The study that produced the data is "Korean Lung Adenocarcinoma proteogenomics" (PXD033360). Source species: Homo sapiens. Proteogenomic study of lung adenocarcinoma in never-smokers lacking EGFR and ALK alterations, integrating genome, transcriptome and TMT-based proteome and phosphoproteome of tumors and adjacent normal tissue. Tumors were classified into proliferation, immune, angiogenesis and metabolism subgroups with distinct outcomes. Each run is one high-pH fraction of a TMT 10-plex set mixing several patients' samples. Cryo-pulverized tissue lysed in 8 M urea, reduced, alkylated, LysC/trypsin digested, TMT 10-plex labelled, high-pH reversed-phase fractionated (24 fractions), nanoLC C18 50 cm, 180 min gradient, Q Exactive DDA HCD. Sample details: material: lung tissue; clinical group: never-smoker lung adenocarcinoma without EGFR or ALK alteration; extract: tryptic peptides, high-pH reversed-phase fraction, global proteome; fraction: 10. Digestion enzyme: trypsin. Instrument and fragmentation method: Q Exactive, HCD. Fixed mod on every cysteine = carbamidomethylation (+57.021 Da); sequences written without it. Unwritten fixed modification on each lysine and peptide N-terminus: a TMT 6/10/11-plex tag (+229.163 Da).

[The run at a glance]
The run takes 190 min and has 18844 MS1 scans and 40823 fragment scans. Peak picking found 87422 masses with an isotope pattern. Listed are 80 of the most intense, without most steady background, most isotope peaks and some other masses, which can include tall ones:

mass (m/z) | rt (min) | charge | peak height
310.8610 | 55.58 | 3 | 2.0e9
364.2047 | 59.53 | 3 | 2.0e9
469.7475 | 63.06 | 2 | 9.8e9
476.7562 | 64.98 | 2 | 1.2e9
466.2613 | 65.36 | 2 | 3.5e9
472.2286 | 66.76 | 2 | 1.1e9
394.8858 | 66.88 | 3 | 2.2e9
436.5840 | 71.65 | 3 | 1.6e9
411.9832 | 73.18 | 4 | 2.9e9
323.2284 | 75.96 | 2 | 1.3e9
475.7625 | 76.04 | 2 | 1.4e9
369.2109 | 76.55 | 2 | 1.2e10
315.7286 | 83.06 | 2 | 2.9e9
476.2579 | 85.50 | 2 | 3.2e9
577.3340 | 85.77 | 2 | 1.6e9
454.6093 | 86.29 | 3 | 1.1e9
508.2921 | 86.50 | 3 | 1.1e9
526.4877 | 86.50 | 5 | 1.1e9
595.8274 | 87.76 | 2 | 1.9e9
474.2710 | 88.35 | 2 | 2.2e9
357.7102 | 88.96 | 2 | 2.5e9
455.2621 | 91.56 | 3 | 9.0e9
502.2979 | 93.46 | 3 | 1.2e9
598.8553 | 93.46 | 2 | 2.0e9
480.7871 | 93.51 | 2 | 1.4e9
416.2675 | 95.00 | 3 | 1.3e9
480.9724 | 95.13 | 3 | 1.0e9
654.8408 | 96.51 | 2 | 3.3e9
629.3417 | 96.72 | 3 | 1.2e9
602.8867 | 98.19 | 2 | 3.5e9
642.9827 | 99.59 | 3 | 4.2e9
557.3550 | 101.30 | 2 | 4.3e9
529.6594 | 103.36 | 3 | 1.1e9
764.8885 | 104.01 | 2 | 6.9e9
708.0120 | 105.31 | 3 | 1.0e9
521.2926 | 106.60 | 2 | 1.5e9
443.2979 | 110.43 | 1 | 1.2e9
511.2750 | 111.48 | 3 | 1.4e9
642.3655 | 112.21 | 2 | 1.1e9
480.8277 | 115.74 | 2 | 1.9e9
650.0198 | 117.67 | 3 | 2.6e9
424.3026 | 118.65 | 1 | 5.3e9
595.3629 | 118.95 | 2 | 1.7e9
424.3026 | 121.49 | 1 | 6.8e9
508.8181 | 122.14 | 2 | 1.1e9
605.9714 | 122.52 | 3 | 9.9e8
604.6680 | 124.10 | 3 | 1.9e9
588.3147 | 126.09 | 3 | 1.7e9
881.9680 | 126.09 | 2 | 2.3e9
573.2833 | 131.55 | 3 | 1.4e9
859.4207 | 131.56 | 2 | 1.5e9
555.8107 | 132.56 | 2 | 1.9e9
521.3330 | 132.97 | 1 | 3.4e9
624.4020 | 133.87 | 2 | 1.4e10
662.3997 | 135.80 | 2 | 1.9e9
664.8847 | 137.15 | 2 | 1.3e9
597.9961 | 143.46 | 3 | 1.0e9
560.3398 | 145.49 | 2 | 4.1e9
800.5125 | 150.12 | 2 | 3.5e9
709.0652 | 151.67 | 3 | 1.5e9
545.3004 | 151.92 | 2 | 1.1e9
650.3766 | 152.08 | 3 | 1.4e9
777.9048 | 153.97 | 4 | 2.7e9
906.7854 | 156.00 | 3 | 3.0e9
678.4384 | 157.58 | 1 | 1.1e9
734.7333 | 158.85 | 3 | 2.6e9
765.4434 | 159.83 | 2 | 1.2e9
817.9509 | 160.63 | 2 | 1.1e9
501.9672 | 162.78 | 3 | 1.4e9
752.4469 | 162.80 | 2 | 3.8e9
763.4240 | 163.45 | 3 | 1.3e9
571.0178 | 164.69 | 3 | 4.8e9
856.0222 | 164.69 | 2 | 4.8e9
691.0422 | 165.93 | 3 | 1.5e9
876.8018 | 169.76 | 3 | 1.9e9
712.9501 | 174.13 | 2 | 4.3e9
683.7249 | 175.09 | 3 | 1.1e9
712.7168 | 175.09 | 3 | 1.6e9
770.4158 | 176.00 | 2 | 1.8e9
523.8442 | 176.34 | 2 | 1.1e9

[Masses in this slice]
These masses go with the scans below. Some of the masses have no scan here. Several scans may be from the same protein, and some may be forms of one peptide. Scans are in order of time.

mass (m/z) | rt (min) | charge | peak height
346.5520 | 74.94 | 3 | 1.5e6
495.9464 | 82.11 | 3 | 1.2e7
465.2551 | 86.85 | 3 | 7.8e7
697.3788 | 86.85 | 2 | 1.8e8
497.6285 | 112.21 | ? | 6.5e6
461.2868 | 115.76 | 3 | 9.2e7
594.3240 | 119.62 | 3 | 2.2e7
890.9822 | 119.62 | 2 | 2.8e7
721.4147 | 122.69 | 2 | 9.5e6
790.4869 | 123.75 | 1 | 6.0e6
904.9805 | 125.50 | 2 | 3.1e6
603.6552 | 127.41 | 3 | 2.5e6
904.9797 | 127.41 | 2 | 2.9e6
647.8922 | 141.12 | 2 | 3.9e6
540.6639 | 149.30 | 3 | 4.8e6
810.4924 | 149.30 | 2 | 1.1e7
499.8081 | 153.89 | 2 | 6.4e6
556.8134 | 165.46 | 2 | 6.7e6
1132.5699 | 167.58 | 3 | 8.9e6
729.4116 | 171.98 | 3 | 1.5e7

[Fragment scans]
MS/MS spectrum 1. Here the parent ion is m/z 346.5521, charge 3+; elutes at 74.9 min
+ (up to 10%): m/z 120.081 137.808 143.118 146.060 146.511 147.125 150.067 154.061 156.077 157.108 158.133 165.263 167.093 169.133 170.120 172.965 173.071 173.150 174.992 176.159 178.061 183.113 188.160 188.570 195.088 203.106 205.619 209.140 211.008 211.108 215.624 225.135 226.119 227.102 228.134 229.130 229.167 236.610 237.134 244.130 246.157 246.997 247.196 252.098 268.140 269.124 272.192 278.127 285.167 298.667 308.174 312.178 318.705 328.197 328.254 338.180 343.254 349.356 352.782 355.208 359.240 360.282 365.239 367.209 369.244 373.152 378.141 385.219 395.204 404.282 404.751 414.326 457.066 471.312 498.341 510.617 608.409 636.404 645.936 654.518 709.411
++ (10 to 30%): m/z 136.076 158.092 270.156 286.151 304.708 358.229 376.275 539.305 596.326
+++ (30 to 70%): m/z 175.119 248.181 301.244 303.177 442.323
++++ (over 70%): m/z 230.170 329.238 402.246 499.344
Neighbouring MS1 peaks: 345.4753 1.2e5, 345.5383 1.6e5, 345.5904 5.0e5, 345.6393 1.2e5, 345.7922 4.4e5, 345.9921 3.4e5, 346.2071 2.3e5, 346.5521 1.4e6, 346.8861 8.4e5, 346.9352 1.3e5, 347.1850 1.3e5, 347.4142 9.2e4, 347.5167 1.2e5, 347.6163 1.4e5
Candidates:
- VLGHVQR: 0.99
Assigned peaks:
m/z 499.34: b3
m/z 230.17: tag ion
m/z 402.25: y3
m/z 329.24: b1
m/z 175.12: y1
m/z 442.32: b2
m/z 301.24: a1
m/z 303.18: y2
m/z 286.15: y2-NH3
m/z 270.16: y4++
m/z 539.31: y4
m/z 596.33: y5
m/z 158.09: y1-NH3
m/z 709.41: y6
m/z 228.13: internal-VQ
m/z 195.09: internal-GH
m/z 636.40: b4
m/z 285.17: y2-H2O
m/z 209.14: internal-HV-CO
m/z 608.41: a4
m/z 167.09: internal-GH-CO
m/z 298.67: y5++
m/z 414.33: a2
m/z 318.71: b4++
m/z 385.22: y3-NH3
m/z 355.21: y6++
m/z 237.13: internal-HV
m/z 308.17: internal-LGH
m/z 157.11: y1-H2O

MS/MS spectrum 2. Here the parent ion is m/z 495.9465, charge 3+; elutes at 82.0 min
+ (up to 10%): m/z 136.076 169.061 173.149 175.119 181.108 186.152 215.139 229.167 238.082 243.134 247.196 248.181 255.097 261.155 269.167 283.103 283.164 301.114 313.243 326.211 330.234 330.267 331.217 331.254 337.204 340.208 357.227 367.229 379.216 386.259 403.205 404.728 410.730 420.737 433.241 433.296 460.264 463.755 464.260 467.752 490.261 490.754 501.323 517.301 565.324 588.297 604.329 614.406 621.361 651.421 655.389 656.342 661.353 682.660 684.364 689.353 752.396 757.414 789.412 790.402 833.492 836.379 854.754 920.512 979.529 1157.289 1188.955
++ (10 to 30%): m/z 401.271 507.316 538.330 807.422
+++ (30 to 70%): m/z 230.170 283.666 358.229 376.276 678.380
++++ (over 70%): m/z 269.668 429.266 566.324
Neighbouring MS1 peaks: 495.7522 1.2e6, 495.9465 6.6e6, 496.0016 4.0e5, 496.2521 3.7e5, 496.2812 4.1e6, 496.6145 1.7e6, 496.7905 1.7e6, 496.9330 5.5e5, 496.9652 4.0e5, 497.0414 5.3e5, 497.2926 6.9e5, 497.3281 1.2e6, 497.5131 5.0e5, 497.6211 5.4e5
Candidates:
- QAHIEGNMK: 0.99
Assigned peaks:
m/z 429.27: b2
m/z 566.32: b3
m/z 283.67: b3++
m/z 230.17: tag ion
m/z 358.23: b1
m/z 678.38: y4
m/z 376.28: y1
m/z 538.33: a3
m/z 807.42: y5
m/z 507.32: y2
m/z 401.27: a2
m/z 789.41: y5-H2O
m/z 621.36: y3
m/z 330.23: a1
m/z 790.40: y5-NH3
m/z 215.14: internal-IE-CO
m/z 490.26: b7++
m/z 433.24: b6++
m/z 661.35: y4-NH3
m/z 243.13: internal-IE
m/z 404.73: b5++
m/z 283.10: internal-EGN-H2O
m/z 340.21: b4++
m/z 920.51: y6
m/z 301.11: internal-EGN
m/z 604.33: y3-NH3

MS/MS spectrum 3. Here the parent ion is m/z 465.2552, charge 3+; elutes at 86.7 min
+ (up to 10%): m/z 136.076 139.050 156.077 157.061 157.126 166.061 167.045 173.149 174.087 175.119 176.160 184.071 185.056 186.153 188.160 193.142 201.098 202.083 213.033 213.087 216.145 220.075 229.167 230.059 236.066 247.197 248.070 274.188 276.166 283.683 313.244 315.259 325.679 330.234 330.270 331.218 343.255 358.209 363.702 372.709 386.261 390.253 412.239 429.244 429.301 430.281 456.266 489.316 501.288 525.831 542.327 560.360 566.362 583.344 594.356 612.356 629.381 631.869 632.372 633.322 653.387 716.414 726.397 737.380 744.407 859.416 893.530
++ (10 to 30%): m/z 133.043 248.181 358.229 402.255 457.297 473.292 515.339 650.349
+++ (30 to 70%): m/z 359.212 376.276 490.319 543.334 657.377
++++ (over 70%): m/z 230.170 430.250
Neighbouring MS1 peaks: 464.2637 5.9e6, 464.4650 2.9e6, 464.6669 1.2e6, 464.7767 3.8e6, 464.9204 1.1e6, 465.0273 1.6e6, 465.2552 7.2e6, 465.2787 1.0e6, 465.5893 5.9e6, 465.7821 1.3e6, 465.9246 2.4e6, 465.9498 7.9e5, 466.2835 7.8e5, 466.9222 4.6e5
Candidates:
- EALNSCNK: 0.99
Assigned peaks:
m/z 430.25: b2
m/z 230.17: tag ion
m/z 543.33: b3
m/z 490.32: y2
m/z 657.38: b4
m/z 376.28: y1
m/z 359.21: b1
m/z 402.26: a2
m/z 473.29: y2-NH3
m/z 650.35: y3
m/z 515.34: a3
m/z 133.04: immonium C(cam)
m/z 331.22: a1
m/z 744.41: b5
m/z 726.40: b5-H2O
m/z 737.38: y4
m/z 629.38: a4
m/z 202.08: internal-NS
m/z 412.24: b2-H2O
m/z 716.41: a5
m/z 184.07: internal-NS-H2O
m/z 633.32: y3-NH3
m/z 220.08: internal-SC-CO
m/z 174.09: internal-NS-CO
m/z 325.68: y3++
m/z 248.07: internal-SC
m/z 230.06: internal-SC-H2O

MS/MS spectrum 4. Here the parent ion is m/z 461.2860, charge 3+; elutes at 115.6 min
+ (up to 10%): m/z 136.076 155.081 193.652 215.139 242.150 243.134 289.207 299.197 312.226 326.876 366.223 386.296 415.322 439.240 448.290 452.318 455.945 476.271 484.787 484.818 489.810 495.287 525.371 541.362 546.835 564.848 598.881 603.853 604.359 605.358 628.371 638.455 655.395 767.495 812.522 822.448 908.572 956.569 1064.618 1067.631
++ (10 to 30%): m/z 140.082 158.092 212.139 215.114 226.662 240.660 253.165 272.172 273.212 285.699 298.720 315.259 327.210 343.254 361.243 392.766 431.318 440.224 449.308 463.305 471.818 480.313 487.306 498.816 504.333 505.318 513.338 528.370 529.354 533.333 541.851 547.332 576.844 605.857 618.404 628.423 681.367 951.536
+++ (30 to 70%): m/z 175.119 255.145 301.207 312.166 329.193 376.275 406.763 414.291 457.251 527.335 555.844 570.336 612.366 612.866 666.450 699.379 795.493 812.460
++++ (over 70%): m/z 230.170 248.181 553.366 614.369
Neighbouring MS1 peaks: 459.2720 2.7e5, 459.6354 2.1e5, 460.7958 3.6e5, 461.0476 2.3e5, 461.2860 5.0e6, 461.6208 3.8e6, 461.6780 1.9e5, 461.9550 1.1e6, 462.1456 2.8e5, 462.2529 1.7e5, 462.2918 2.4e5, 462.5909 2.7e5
Candidates:
- AIRLELQGPR: 0.99
Assigned peaks:
m/z 553.37: b3-NH3
m/z 230.17: tag ion
m/z 570.34: y5
m/z 406.76: b5++
m/z 457.25: y4
m/z 555.84: b8++
m/z 527.34: b7++
m/z 329.19: y3
m/z 795.49: b5-NH3
m/z 255.15: y2-NH3
m/z 175.12: y1
m/z 414.29: b2
m/z 812.46: y7
m/z 666.45: b4-NH3
m/z 312.17: y3-NH3
m/z 699.38: y6
m/z 301.21: b1
m/z 285.70: b3++
m/z 547.33: b8-NH3++
m/z 463.31: b6++
m/z 440.22: y4-NH3
m/z 158.09: y1-NH3
m/z 681.37: y6-H2O
m/z 272.17: y2
m/z 951.54: y8-NH3
m/z 273.21: a1
m/z 439.24: y4-H2O
m/z 215.14: internal-LE-CO
m/z 386.30: a2
m/z 243.13: internal-LE
m/z 476.27: y8-NH3++
m/z 484.79: y8++
m/z 908.57: b6-NH3
m/z 242.15: internal-LQ
m/z 812.52: b5
m/z 1064.62: y9-NH3
m/z 155.08: internal-GP
m/z 546.84: b8-H2O++

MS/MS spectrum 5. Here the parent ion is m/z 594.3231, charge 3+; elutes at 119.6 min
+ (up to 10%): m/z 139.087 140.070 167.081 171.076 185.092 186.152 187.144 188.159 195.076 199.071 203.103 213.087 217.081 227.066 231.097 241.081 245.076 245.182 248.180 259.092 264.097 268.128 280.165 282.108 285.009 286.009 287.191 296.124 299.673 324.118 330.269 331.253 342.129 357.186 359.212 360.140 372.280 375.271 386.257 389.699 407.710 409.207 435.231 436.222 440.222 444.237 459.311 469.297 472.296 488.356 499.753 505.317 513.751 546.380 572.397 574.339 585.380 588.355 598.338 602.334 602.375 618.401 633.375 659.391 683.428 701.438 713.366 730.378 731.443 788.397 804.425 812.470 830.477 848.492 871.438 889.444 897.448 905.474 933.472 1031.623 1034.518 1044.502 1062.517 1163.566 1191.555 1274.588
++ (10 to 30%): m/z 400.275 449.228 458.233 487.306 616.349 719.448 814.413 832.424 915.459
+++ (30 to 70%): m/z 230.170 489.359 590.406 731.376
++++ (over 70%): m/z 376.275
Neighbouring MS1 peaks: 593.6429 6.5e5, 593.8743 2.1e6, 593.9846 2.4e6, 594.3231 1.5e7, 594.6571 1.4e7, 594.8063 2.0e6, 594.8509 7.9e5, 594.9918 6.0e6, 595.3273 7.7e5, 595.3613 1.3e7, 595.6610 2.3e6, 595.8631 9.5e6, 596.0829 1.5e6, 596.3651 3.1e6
Candidates:
- GLSEDTTEETLK: 0.99
Assigned peaks:
m/z 376.28: y1
m/z 731.38: b5
m/z 489.36: y2
m/z 590.41: y3
m/z 230.17: tag ion
m/z 616.35: b4
m/z 487.31: b3
m/z 719.45: y4
m/z 832.42: b6
m/z 400.28: b2
m/z 915.46: b7-H2O
m/z 814.41: b6-H2O
m/z 933.47: b7
m/z 185.09: internal-TT-H2O
m/z 588.36: a4
m/z 213.09: internal-TE-H2O
m/z 701.44: y4-H2O
m/z 372.28: a2
m/z 287.19: b1
m/z 231.10: internal-TE
m/z 848.49: y5
m/z 1062.52: b8
m/z 469.30: b3-H2O
m/z 199.07: internal-SE-H2O
m/z 203.10: internal-TT
m/z 241.08: internal-EE-H2O
m/z 804.43: a6
m/z 905.47: a7
m/z 1034.52: a8
m/z 830.48: y5-H2O
m/z 259.09: internal-EE
m/z 342.13: internal-TEE-H2O
m/z 1274.59: b10-H2O
m/z 360.14: internal-TEE
m/z 1044.50: b8-H2O
m/z 572.40: y3-H2O
m/z 245.08: internal-ED
m/z 598.34: b4-H2O
m/z 713.37: b5-H2O
m/z 245.18: y2++
m/z 217.08: internal-SE
m/z 227.07: internal-ED-H2O
m/z 459.31: a3
m/z 1191.56: b9
m/z 1163.57: a9

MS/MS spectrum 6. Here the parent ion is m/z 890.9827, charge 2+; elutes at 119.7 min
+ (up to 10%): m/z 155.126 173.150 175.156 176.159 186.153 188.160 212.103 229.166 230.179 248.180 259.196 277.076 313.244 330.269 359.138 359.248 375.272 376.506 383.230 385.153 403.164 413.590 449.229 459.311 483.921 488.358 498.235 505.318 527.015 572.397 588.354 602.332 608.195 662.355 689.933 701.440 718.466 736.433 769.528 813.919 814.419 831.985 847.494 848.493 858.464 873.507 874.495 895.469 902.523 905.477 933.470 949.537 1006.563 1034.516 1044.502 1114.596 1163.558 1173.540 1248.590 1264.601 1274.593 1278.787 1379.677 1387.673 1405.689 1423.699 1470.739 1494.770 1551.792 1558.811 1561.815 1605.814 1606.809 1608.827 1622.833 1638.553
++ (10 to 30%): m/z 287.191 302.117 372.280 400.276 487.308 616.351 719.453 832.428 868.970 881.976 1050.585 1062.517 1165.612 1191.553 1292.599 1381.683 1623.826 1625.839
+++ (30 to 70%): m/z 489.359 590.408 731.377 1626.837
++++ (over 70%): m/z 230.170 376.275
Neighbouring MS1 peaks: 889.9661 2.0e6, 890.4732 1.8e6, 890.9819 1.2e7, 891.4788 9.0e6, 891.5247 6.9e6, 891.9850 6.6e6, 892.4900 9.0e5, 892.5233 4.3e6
The same neutral mass as scan 5, in a different charge state and at about the same time. Recurring here: scan 5's b7, b8, b9, y1, y2, y3, y4 and y5.
Candidates:
- GLSEDTTEETLK: 0.99
Assigned peaks:
m/z 376.28: y1
m/z 230.17: tag ion
m/z 731.38: b5
m/z 590.41: y3
m/z 489.36: y2
m/z 287.19: b1
m/z 400.28: b2
m/z 1191.55: b9
m/z 881.98: precursor-H2O++
m/z 372.28: a2
m/z 1050.59: y7
m/z 616.35: b4
m/z 1381.68: y10
m/z 1062.52: b8
m/z 487.31: b3
m/z 719.45: y4
m/z 832.43: b6
m/z 1292.60: b10
m/z 1165.61: y8
m/z 949.54: y6
m/z 588.35: a4
m/z 1274.59: b10-H2O
m/z 1405.69: b11
m/z 1034.52: a8
m/z 848.49: y5
m/z 933.47: b7
m/z 905.48: a7
m/z 701.44: y4-H2O
m/z 1163.56: a9
m/z 1387.67: b11-H2O
m/z 359.25: y1-NH3
m/z 1044.50: b8-H2O
m/z 1264.60: a10
m/z 814.42: b6-H2O
m/z 1494.77: y11
m/z 259.20: a1
m/z 459.31: a3
m/z 1173.54: b9-H2O
m/z 572.40: y3-H2O

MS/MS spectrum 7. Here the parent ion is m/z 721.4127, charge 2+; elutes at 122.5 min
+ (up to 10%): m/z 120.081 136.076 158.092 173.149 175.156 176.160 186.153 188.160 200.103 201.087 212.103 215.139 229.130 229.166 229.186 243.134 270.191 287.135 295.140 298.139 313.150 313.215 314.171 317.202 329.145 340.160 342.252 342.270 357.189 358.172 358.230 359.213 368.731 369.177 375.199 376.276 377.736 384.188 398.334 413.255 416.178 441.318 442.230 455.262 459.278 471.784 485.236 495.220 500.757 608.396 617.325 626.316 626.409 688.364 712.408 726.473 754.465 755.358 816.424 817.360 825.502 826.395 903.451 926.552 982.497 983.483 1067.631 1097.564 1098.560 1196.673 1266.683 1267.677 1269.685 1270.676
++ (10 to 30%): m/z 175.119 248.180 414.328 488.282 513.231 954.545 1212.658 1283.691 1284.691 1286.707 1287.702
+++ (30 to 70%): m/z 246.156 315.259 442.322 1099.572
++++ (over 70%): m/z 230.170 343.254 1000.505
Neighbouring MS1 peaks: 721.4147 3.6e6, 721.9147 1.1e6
Candidates:
- LVPSQAEIEAR: 0.99
Assigned peaks:
m/z 343.25: b1
m/z 1000.51: y9
m/z 230.17: tag ion
m/z 442.32: b2
m/z 246.16: y2
m/z 315.26: a1
m/z 1099.57: y10
m/z 175.12: y1
m/z 954.55: b7
m/z 414.33: a2
m/z 513.23: internal-PSQAE
m/z 488.28: y4
m/z 754.47: b5
m/z 313.15: internal-PSQ
m/z 158.09: y1-NH3
m/z 384.19: internal-PSQA
m/z 229.13: y2-NH3
m/z 903.45: y8
m/z 825.50: b6
m/z 295.14: internal-PSQ-H2O
m/z 1196.67: b9
m/z 982.50: y9-H2O
m/z 983.48: y9-NH3
m/z 688.36: y6
m/z 626.41: b4
m/z 243.13: internal-EI
m/z 375.20: y3
m/z 608.40: b4-H2O
m/z 617.33: y5
m/z 626.32: internal-PSQAEI
m/z 500.76: y9++
m/z 314.17: internal-AEI
m/z 201.09: internal-AE
m/z 358.17: y3-NH3
m/z 215.14: internal-EI-CO
m/z 926.55: a7
m/z 1067.63: b8
m/z 712.41: precursor-H2O++
m/z 816.42: y7
m/z 416.18: internal-SQAE
m/z 329.15: internal-QAE
m/z 442.23: internal-QAEI
m/z 287.14: internal-SQA
m/z 726.47: a5
m/z 357.19: y3-H2O
m/z 200.10: internal-QA

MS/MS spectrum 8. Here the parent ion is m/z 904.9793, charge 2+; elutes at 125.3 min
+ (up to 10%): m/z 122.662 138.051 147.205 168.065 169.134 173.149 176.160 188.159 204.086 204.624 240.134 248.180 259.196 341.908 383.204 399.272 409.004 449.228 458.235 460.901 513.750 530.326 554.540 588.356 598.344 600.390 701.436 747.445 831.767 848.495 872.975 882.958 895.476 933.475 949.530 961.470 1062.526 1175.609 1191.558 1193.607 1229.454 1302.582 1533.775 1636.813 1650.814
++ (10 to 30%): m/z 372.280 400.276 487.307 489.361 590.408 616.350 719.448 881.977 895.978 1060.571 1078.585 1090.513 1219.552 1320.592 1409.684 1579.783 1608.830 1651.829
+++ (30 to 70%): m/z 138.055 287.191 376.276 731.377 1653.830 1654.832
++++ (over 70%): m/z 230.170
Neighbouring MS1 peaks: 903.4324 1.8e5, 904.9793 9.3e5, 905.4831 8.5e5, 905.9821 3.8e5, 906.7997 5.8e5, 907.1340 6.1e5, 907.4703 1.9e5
Relative to scan 6, this peptide measures about 27.99 Da heavier. The peaks in common include scan 6's b4, b5, y1, y2, y3, y4, y5 and y6. Moved by the same mass: that scan's b7 to 961.47, b8 to 1090.51, b9 to 1219.55, b10 to 1320.59, y7 to 1078.59.
Candidates:
- GLSEDT(fo)TEETLK: 0.80
- GLSEDTT(fo)EETLK: 0.10
Assigned peaks for the leading candidate:
m/z 230.17: tag ion
m/z 731.38: b5
m/z 376.28: y1
m/z 287.19: b1
m/z 372.28: a2
m/z 400.28: b2
m/z 590.41: y3
m/z 1219.55: b9
m/z 895.98: precursor-H2O++
m/z 616.35: b4
m/z 489.36: y2
m/z 1320.59: b10
m/z 1060.57: y7-H2O
m/z 487.31: b3
m/z 1090.51: b8
m/z 719.45: y4
m/z 1409.68: y10
m/z 1078.59: y7
m/z 1191.56: a9
m/z 1302.58: b10-H2O
m/z 961.47: b7
m/z 588.36: a4
m/z 1193.61: y8
m/z 259.20: a1
m/z 1175.61: y8-H2O
m/z 848.50: y5
m/z 933.48: a7
m/z 701.44: y4-H2O
m/z 598.34: b4-H2O
m/z 949.53: y6

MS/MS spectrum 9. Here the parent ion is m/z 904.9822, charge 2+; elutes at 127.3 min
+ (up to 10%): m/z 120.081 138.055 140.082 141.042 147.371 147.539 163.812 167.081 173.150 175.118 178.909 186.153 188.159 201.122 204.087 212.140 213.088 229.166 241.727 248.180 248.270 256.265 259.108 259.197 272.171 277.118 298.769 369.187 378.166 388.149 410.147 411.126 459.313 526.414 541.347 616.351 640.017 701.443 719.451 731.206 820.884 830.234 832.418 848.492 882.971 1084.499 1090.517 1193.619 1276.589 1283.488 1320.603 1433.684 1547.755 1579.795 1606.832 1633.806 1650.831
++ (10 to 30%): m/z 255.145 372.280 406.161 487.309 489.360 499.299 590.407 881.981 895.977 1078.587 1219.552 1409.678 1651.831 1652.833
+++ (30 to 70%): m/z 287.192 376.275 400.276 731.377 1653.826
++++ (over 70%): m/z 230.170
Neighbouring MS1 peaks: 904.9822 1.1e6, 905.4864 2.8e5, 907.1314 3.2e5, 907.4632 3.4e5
Against scan 6, the neutral mass is about 28.00 Da heavier. Shared peaks include that scan's b4, b5, b6, y1, y2, y3, y4 and y5. Shifted by that mass: scan 6's b8 to 1090.52, b9 to 1219.55, b10 to 1320.60, b11 to 1433.68, y7 to 1078.59.
Candidates:
- GLSEDTT(fo)EETLK: 0.80
- GLSEDT(fo)TEETLK: 0.05
Assigned peaks for the leading candidate:
m/z 230.17: tag ion
m/z 731.38: b5
m/z 376.28: y1
m/z 287.19: b1
m/z 400.28: b2
m/z 372.28: a2
m/z 1219.55: b9
m/z 1078.59: y7
m/z 489.36: y2
m/z 895.98: precursor-H2O++
m/z 590.41: y3
m/z 487.31: b3
m/z 1409.68: y10
m/z 616.35: b4
m/z 1320.60: b10
m/z 1090.52: b8
m/z 1193.62: y8
m/z 1433.68: b11
m/z 719.45: y4
m/z 848.49: y5
m/z 832.42: b6
m/z 201.12: internal-LS
m/z 259.20: a1
m/z 701.44: y4-H2O
m/z 459.31: a3

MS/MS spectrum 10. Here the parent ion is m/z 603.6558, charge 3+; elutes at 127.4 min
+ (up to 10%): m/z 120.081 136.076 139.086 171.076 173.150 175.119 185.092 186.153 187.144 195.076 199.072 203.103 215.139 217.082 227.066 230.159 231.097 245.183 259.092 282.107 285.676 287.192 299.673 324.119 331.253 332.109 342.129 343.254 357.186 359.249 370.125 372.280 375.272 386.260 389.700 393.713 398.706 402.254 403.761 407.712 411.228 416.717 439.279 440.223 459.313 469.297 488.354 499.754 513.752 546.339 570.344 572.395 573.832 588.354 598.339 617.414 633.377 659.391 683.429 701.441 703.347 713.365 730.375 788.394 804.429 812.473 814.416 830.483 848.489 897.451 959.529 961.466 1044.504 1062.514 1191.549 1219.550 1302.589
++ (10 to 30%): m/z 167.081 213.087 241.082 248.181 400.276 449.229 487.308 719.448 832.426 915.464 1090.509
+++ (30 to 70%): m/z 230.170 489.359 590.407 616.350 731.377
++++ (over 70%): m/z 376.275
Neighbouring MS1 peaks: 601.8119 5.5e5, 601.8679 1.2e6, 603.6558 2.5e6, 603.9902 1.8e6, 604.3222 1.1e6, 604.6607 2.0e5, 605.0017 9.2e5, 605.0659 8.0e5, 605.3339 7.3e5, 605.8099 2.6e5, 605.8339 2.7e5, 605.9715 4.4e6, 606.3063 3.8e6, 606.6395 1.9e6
Against scan 6, the neutral mass is about 27.99 Da heavier. The peaks in common include scan 6's b4, b5, b6, y1, y2, y3, y4 and y5. Shifted by that mass: scan 6's b7 to 961.47, b8 to 1090.51, b9 to 1219.55.
Candidates:
- GLSEDTT(fo)EETLK: 0.90
Assigned peaks:
m/z 376.28: y1
m/z 731.38: b5
m/z 489.36: y2
m/z 230.17: tag ion
m/z 590.41: y3
m/z 616.35: b4
m/z 487.31: b3
m/z 400.28: b2
m/z 832.43: b6
m/z 213.09: internal-TT(fo)-H2O
m/z 241.08: internal-T(fo)E-H2O
m/z 1090.51: b8
m/z 719.45: y4
m/z 961.47: b7
m/z 814.42: b6-H2O
m/z 199.07: internal-SE-H2O
m/z 701.44: y4-H2O
m/z 372.28: a2
m/z 469.30: b3-H2O
m/z 588.35: a4
m/z 187.14: internal-TL-CO
m/z 287.19: b1
m/z 1062.51: a8
m/z 804.43: a6
m/z 1302.59: b10-H2O
m/z 259.09: internal-T(fo)E
m/z 1219.55: b9
m/z 830.48: y5-H2O
m/z 359.25: y1-NH3
m/z 231.10: internal-TT(fo)
m/z 848.49: y5
m/z 713.37: b5-H2O
m/z 598.34: b4-H2O
m/z 459.31: a3
m/z 332.11: internal-SED
m/z 572.40: y3-H2O
m/z 217.08: internal-SE
m/z 215.14: internal-TL
m/z 245.18: y2++
m/z 959.53: y6-H2O
m/z 203.10: internal-TT(fo)-CO

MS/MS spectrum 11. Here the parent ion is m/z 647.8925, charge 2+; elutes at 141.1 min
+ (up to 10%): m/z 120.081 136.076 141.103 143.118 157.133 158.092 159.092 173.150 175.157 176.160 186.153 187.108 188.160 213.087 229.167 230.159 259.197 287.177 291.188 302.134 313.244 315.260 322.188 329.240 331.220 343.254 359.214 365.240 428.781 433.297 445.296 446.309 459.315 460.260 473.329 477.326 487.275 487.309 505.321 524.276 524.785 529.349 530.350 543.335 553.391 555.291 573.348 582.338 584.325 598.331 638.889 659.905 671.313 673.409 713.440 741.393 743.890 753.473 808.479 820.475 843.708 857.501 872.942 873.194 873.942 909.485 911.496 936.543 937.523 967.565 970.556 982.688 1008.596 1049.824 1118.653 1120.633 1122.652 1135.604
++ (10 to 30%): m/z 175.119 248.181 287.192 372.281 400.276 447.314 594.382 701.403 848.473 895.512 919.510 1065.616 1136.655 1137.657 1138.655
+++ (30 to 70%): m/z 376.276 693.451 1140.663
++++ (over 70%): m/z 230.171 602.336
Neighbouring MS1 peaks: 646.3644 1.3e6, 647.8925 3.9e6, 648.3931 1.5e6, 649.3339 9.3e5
Candidates:
- GISDVFAK: 0.99
Assigned peaks:
m/z 602.34: b4
m/z 230.17: tag ion
m/z 376.28: y1
m/z 693.45: y4
m/z 287.19: b1
m/z 447.31: y2
m/z 701.40: b5
m/z 594.38: y3
m/z 848.47: b6
m/z 372.28: a2
m/z 895.51: y6
m/z 400.28: b2
m/z 919.51: b7
m/z 120.08: immonium F
m/z 820.48: a6
m/z 808.48: y5
m/z 673.41: a5
m/z 487.31: b3
m/z 259.20: a1
m/z 1008.60: y7
m/z 459.32: a3
m/z 638.89: precursor-H2O++
m/z 584.33: b4-H2O
m/z 302.13: internal-SDV

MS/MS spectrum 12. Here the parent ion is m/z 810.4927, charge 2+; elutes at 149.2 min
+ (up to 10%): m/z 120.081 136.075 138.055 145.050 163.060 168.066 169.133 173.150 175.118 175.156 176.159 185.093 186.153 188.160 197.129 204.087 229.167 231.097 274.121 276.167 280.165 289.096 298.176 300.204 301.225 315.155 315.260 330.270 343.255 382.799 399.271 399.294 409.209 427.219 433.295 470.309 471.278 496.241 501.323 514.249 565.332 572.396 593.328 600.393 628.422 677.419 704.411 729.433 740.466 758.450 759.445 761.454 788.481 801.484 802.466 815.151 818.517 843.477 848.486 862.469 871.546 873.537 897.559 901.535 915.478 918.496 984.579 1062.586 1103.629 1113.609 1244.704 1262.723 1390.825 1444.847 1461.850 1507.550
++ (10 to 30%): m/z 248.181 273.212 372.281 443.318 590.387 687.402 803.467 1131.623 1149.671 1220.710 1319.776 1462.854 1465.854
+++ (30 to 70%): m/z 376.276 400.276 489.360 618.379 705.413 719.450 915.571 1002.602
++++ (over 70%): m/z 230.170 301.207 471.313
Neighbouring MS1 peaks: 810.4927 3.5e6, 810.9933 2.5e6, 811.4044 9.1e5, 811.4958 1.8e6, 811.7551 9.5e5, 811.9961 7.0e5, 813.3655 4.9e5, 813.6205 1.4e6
Candidates:
- AVAFSPVTELK: 0.99
Assigned peaks:
m/z 230.17: tag ion
m/z 471.31: b3
m/z 301.21: b1
m/z 400.28: b2
m/z 376.28: y1
m/z 915.57: y6
m/z 705.41: b5
m/z 618.38: b4
m/z 489.36: y2
m/z 719.45: y4
m/z 1220.71: y9
m/z 273.21: a1
m/z 372.28: a2
m/z 1149.67: y8
m/z 590.39: a4
m/z 1319.78: y10
m/z 1131.62: b9
m/z 687.40: b5-H2O
m/z 443.32: a3
m/z 901.54: b7
m/z 677.42: a5
m/z 873.54: a7
m/z 818.52: y5
m/z 120.08: immonium F
m/z 197.13: internal-PV
m/z 427.22: internal-PVTE
m/z 984.58: b8-H2O
m/z 169.13: internal-PV-CO
m/z 1244.70: b10
m/z 280.17: internal-PVT-H2O
m/z 600.39: y3-H2O
m/z 1103.63: a9
m/z 802.47: b6
m/z 801.48: precursor-H2O++
m/z 298.18: internal-PVT
m/z 1113.61: b9-H2O
m/z 897.56: y6-H2O
m/z 231.10: internal-TE
m/z 185.09: internal-SP

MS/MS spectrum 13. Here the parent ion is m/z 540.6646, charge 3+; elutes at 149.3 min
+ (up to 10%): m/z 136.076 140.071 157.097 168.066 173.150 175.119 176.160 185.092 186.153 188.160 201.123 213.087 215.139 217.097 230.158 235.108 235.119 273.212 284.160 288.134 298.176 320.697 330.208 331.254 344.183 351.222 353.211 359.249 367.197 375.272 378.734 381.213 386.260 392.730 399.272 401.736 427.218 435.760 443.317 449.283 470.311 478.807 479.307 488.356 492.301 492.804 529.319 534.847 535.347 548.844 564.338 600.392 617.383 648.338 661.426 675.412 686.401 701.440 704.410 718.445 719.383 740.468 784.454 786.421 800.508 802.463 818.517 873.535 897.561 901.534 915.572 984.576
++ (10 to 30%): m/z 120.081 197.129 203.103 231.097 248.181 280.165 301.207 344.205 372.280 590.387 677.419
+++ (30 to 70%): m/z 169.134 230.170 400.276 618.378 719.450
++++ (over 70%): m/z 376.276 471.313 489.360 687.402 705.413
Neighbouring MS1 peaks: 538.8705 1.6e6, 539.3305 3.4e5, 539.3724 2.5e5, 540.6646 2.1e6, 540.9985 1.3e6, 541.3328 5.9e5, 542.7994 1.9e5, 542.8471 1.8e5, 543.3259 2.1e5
Same neutral mass as scan 12, in a different charge state and at about the same time. The peaks in common include that scan's b5, b6, b7, y1, y2, y4, y5 and y6.
Candidates:
- AVAFSPVTELK: 0.99
Assigned peaks:
m/z 705.41: b5
m/z 376.28: y1
m/z 471.31: b3
m/z 489.36: y2
m/z 687.40: b5-H2O
m/z 719.45: y4
m/z 618.38: b4
m/z 230.17: tag ion
m/z 400.28: b2
m/z 169.13: internal-PV-CO
m/z 301.21: b1
m/z 120.08: immonium F
m/z 280.17: internal-PVT-H2O
m/z 677.42: a5
m/z 197.13: internal-PV
m/z 203.10: internal-TE-CO
m/z 590.39: a4
m/z 231.10: internal-TE
m/z 372.28: a2
m/z 818.52: y5
m/z 273.21: a1
m/z 443.32: a3
m/z 600.39: y3-H2O
m/z 298.18: internal-PVT
m/z 185.09: internal-SP
m/z 217.10: internal-FS-H2O
m/z 901.53: b7
m/z 492.80: y7-H2O++
m/z 449.28: y6-H2O++
m/z 201.12: internal-VT
m/z 873.54: a7
m/z 157.10: internal-SP-CO
m/z 701.44: y4-H2O
m/z 984.58: b8-H2O
m/z 915.57: y6
m/z 359.25: y1-NH3
m/z 800.51: y5-H2O
m/z 213.09: internal-TE-H2O
m/z 235.11: internal-FS
m/z 427.22: internal-PVTE
m/z 284.16: internal-SPV
m/z 802.46: b6
m/z 897.56: y6-H2O
m/z 784.45: b6-H2O
m/z 344.18: internal-TEL
m/z 351.22: y4-H2O++

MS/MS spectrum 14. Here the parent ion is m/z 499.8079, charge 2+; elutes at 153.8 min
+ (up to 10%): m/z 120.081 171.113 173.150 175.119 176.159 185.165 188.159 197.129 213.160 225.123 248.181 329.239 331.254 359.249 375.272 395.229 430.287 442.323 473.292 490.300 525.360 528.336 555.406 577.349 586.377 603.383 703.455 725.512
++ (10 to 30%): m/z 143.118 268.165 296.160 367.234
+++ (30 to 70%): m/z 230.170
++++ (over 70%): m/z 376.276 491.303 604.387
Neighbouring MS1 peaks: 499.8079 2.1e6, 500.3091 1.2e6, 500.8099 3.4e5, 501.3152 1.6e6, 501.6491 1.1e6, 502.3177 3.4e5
Candidates: no reliable match

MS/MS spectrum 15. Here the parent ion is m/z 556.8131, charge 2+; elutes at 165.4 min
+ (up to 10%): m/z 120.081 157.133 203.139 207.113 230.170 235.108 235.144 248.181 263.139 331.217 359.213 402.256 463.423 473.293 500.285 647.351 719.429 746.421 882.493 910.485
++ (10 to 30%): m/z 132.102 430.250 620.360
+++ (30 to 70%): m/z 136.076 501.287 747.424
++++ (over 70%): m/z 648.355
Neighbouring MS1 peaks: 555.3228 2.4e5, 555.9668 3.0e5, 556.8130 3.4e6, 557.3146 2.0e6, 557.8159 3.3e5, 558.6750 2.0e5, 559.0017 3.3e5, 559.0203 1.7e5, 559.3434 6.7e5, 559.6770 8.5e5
Candidates:
- EAAFVYAI: 0.99
Assigned peaks:
m/z 648.36: b4
m/z 136.08: immonium Y
m/z 501.29: b3
m/z 747.42: b5
m/z 620.36: a4
m/z 430.25: b2
m/z 132.10: y1
m/z 203.14: y2
m/z 719.43: a5
m/z 207.11: internal-YA-CO
m/z 359.21: b1
m/z 120.08: immonium F
m/z 473.29: a3
m/z 230.17: tag ion
m/z 910.49: b6
m/z 235.11: internal-YA
m/z 331.22: a1
m/z 402.26: a2
m/z 882.49: a6
m/z 235.14: internal-VY-CO
m/z 263.14: internal-VY

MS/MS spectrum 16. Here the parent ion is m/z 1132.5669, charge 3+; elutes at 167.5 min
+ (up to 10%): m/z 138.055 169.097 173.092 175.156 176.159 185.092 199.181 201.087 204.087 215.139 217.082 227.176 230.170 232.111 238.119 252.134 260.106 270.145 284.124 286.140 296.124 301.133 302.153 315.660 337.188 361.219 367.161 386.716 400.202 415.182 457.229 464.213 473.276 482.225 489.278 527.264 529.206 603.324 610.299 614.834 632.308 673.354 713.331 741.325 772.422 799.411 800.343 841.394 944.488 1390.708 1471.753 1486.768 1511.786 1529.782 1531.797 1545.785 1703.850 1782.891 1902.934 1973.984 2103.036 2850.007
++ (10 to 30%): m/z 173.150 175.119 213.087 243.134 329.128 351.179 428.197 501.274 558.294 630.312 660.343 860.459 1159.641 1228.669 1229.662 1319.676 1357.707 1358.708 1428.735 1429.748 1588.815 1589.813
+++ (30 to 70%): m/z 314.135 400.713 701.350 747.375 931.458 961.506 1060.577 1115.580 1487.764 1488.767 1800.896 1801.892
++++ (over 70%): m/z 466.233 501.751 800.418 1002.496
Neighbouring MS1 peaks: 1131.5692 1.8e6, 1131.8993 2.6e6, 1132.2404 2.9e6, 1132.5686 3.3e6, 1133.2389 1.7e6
Candidates:
- MGMEAVM(ox)ALLEATPDTPACVVTLSGNQSVR via the M+2 peak: 0.40
- MGM(ox)EAVMALLEATPDTPACVVTLSGNQSVR via the M+2 peak: 0.35
- M(ox)GMEAVMALLEATPDTPACVVTLSGNQSVR via the M+2 peak: 0.20
Assigned peaks for the leading candidate:
m/z 1002.50: b8-CH4SO
m/z 1115.58: b9-CH4SO
m/z 1801.89: y17 13C
m/z 1488.77: y14 13C
m/z 747.38: y7
m/z 961.51: y9
m/z 931.46: b7-CH4SO
m/z 1487.76: y14
m/z 1060.58: y10
m/z 1800.90: y17
m/z 314.14: internal-TPD
m/z 329.13: internal-PAC
m/z 660.34: y6
m/z 1589.81: y15 13C
m/z 860.46: y8
m/z 1358.71: b11-CH4SO 13C
m/z 1357.71: b11-CH4SO
m/z 1319.68: y12
m/z 1159.64: y11
m/z 1588.82: y15
m/z 1228.67: b10-CH4SO
m/z 428.20: internal-PACV
m/z 175.12: y1
m/z 1429.75: b12-CH4SO 13C
m/z 1428.74: b12-CH4SO
m/z 1390.71: y13
m/z 230.17: tag ion
m/z 527.26: internal-PACVV
m/z 296.12: internal-TPD-H2O
m/z 252.13: internal-ATP-H2O
m/z 361.22: y3
m/z 1782.89: y17-H2O
m/z 1529.78: b13-CH4SO
m/z 482.23: internal-PDTPA
m/z 603.32: y5
m/z 1703.85: y16
m/z 489.28: y4
m/z 415.18: internal-TPDT
m/z 270.15: internal-ATP
m/z 944.49: y9-NH3

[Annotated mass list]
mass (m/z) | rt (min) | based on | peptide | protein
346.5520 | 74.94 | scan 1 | VLGHVQR | PFKL (or a close relative)
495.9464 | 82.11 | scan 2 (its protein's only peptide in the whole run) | QAHIEGNMK | GMDS (rests on one peptide)
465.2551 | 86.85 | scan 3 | EALNSCNK | NCL
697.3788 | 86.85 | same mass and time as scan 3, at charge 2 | EALNSCNK | NCL
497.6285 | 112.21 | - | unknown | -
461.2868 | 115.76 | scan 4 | AIRLELQGPR | NCL
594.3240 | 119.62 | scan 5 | GLSEDTTEETLK | NCL
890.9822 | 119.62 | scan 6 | GLSEDTTEETLK | NCL
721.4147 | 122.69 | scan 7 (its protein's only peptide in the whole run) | LVPSQAEIEAR | ZFYVE19 (rests on one peptide)
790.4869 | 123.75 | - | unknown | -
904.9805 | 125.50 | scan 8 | GLSEDT(fo)TEETLK (site uncertain) | NCL
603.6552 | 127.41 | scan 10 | GLSEDTT(fo)EETLK | NCL
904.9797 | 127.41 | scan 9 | GLSEDTT(fo)EETLK (site uncertain) | NCL
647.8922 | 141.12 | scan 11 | GISDVFAK | NCL
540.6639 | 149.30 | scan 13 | AVAFSPVTELK | PFKL
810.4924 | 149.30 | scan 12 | AVAFSPVTELK | PFKL
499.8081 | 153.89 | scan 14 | unknown | -
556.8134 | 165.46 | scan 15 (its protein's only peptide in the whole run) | EAAFVYAI | WNT2B (or a close relative) (rests on one peptide)
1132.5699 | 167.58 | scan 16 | MGMEAVM(ox)ALLEATPDTPACVVTLSGNQSVR via the M+2 peak (site uncertain) | PFKL
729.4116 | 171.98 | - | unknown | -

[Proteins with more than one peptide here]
- Scans 1, 12, 13 and 16: 3 peptides of ATP-dependent 6-phosphofructokinase, liver type (PFKL, P17858). These scans cover residues 295-301, 316-345 and 716-726 of its 780 residues. 1 of the peptides could also come from a close relative.
- Scans 3, 4, 5, 6, 8, 9, 10 and 11: 4 peptides of Nucleolin (NCL, P19338). These scans cover residues 326-333, 538-545, 552-561 and 578-589 of its 710 residues.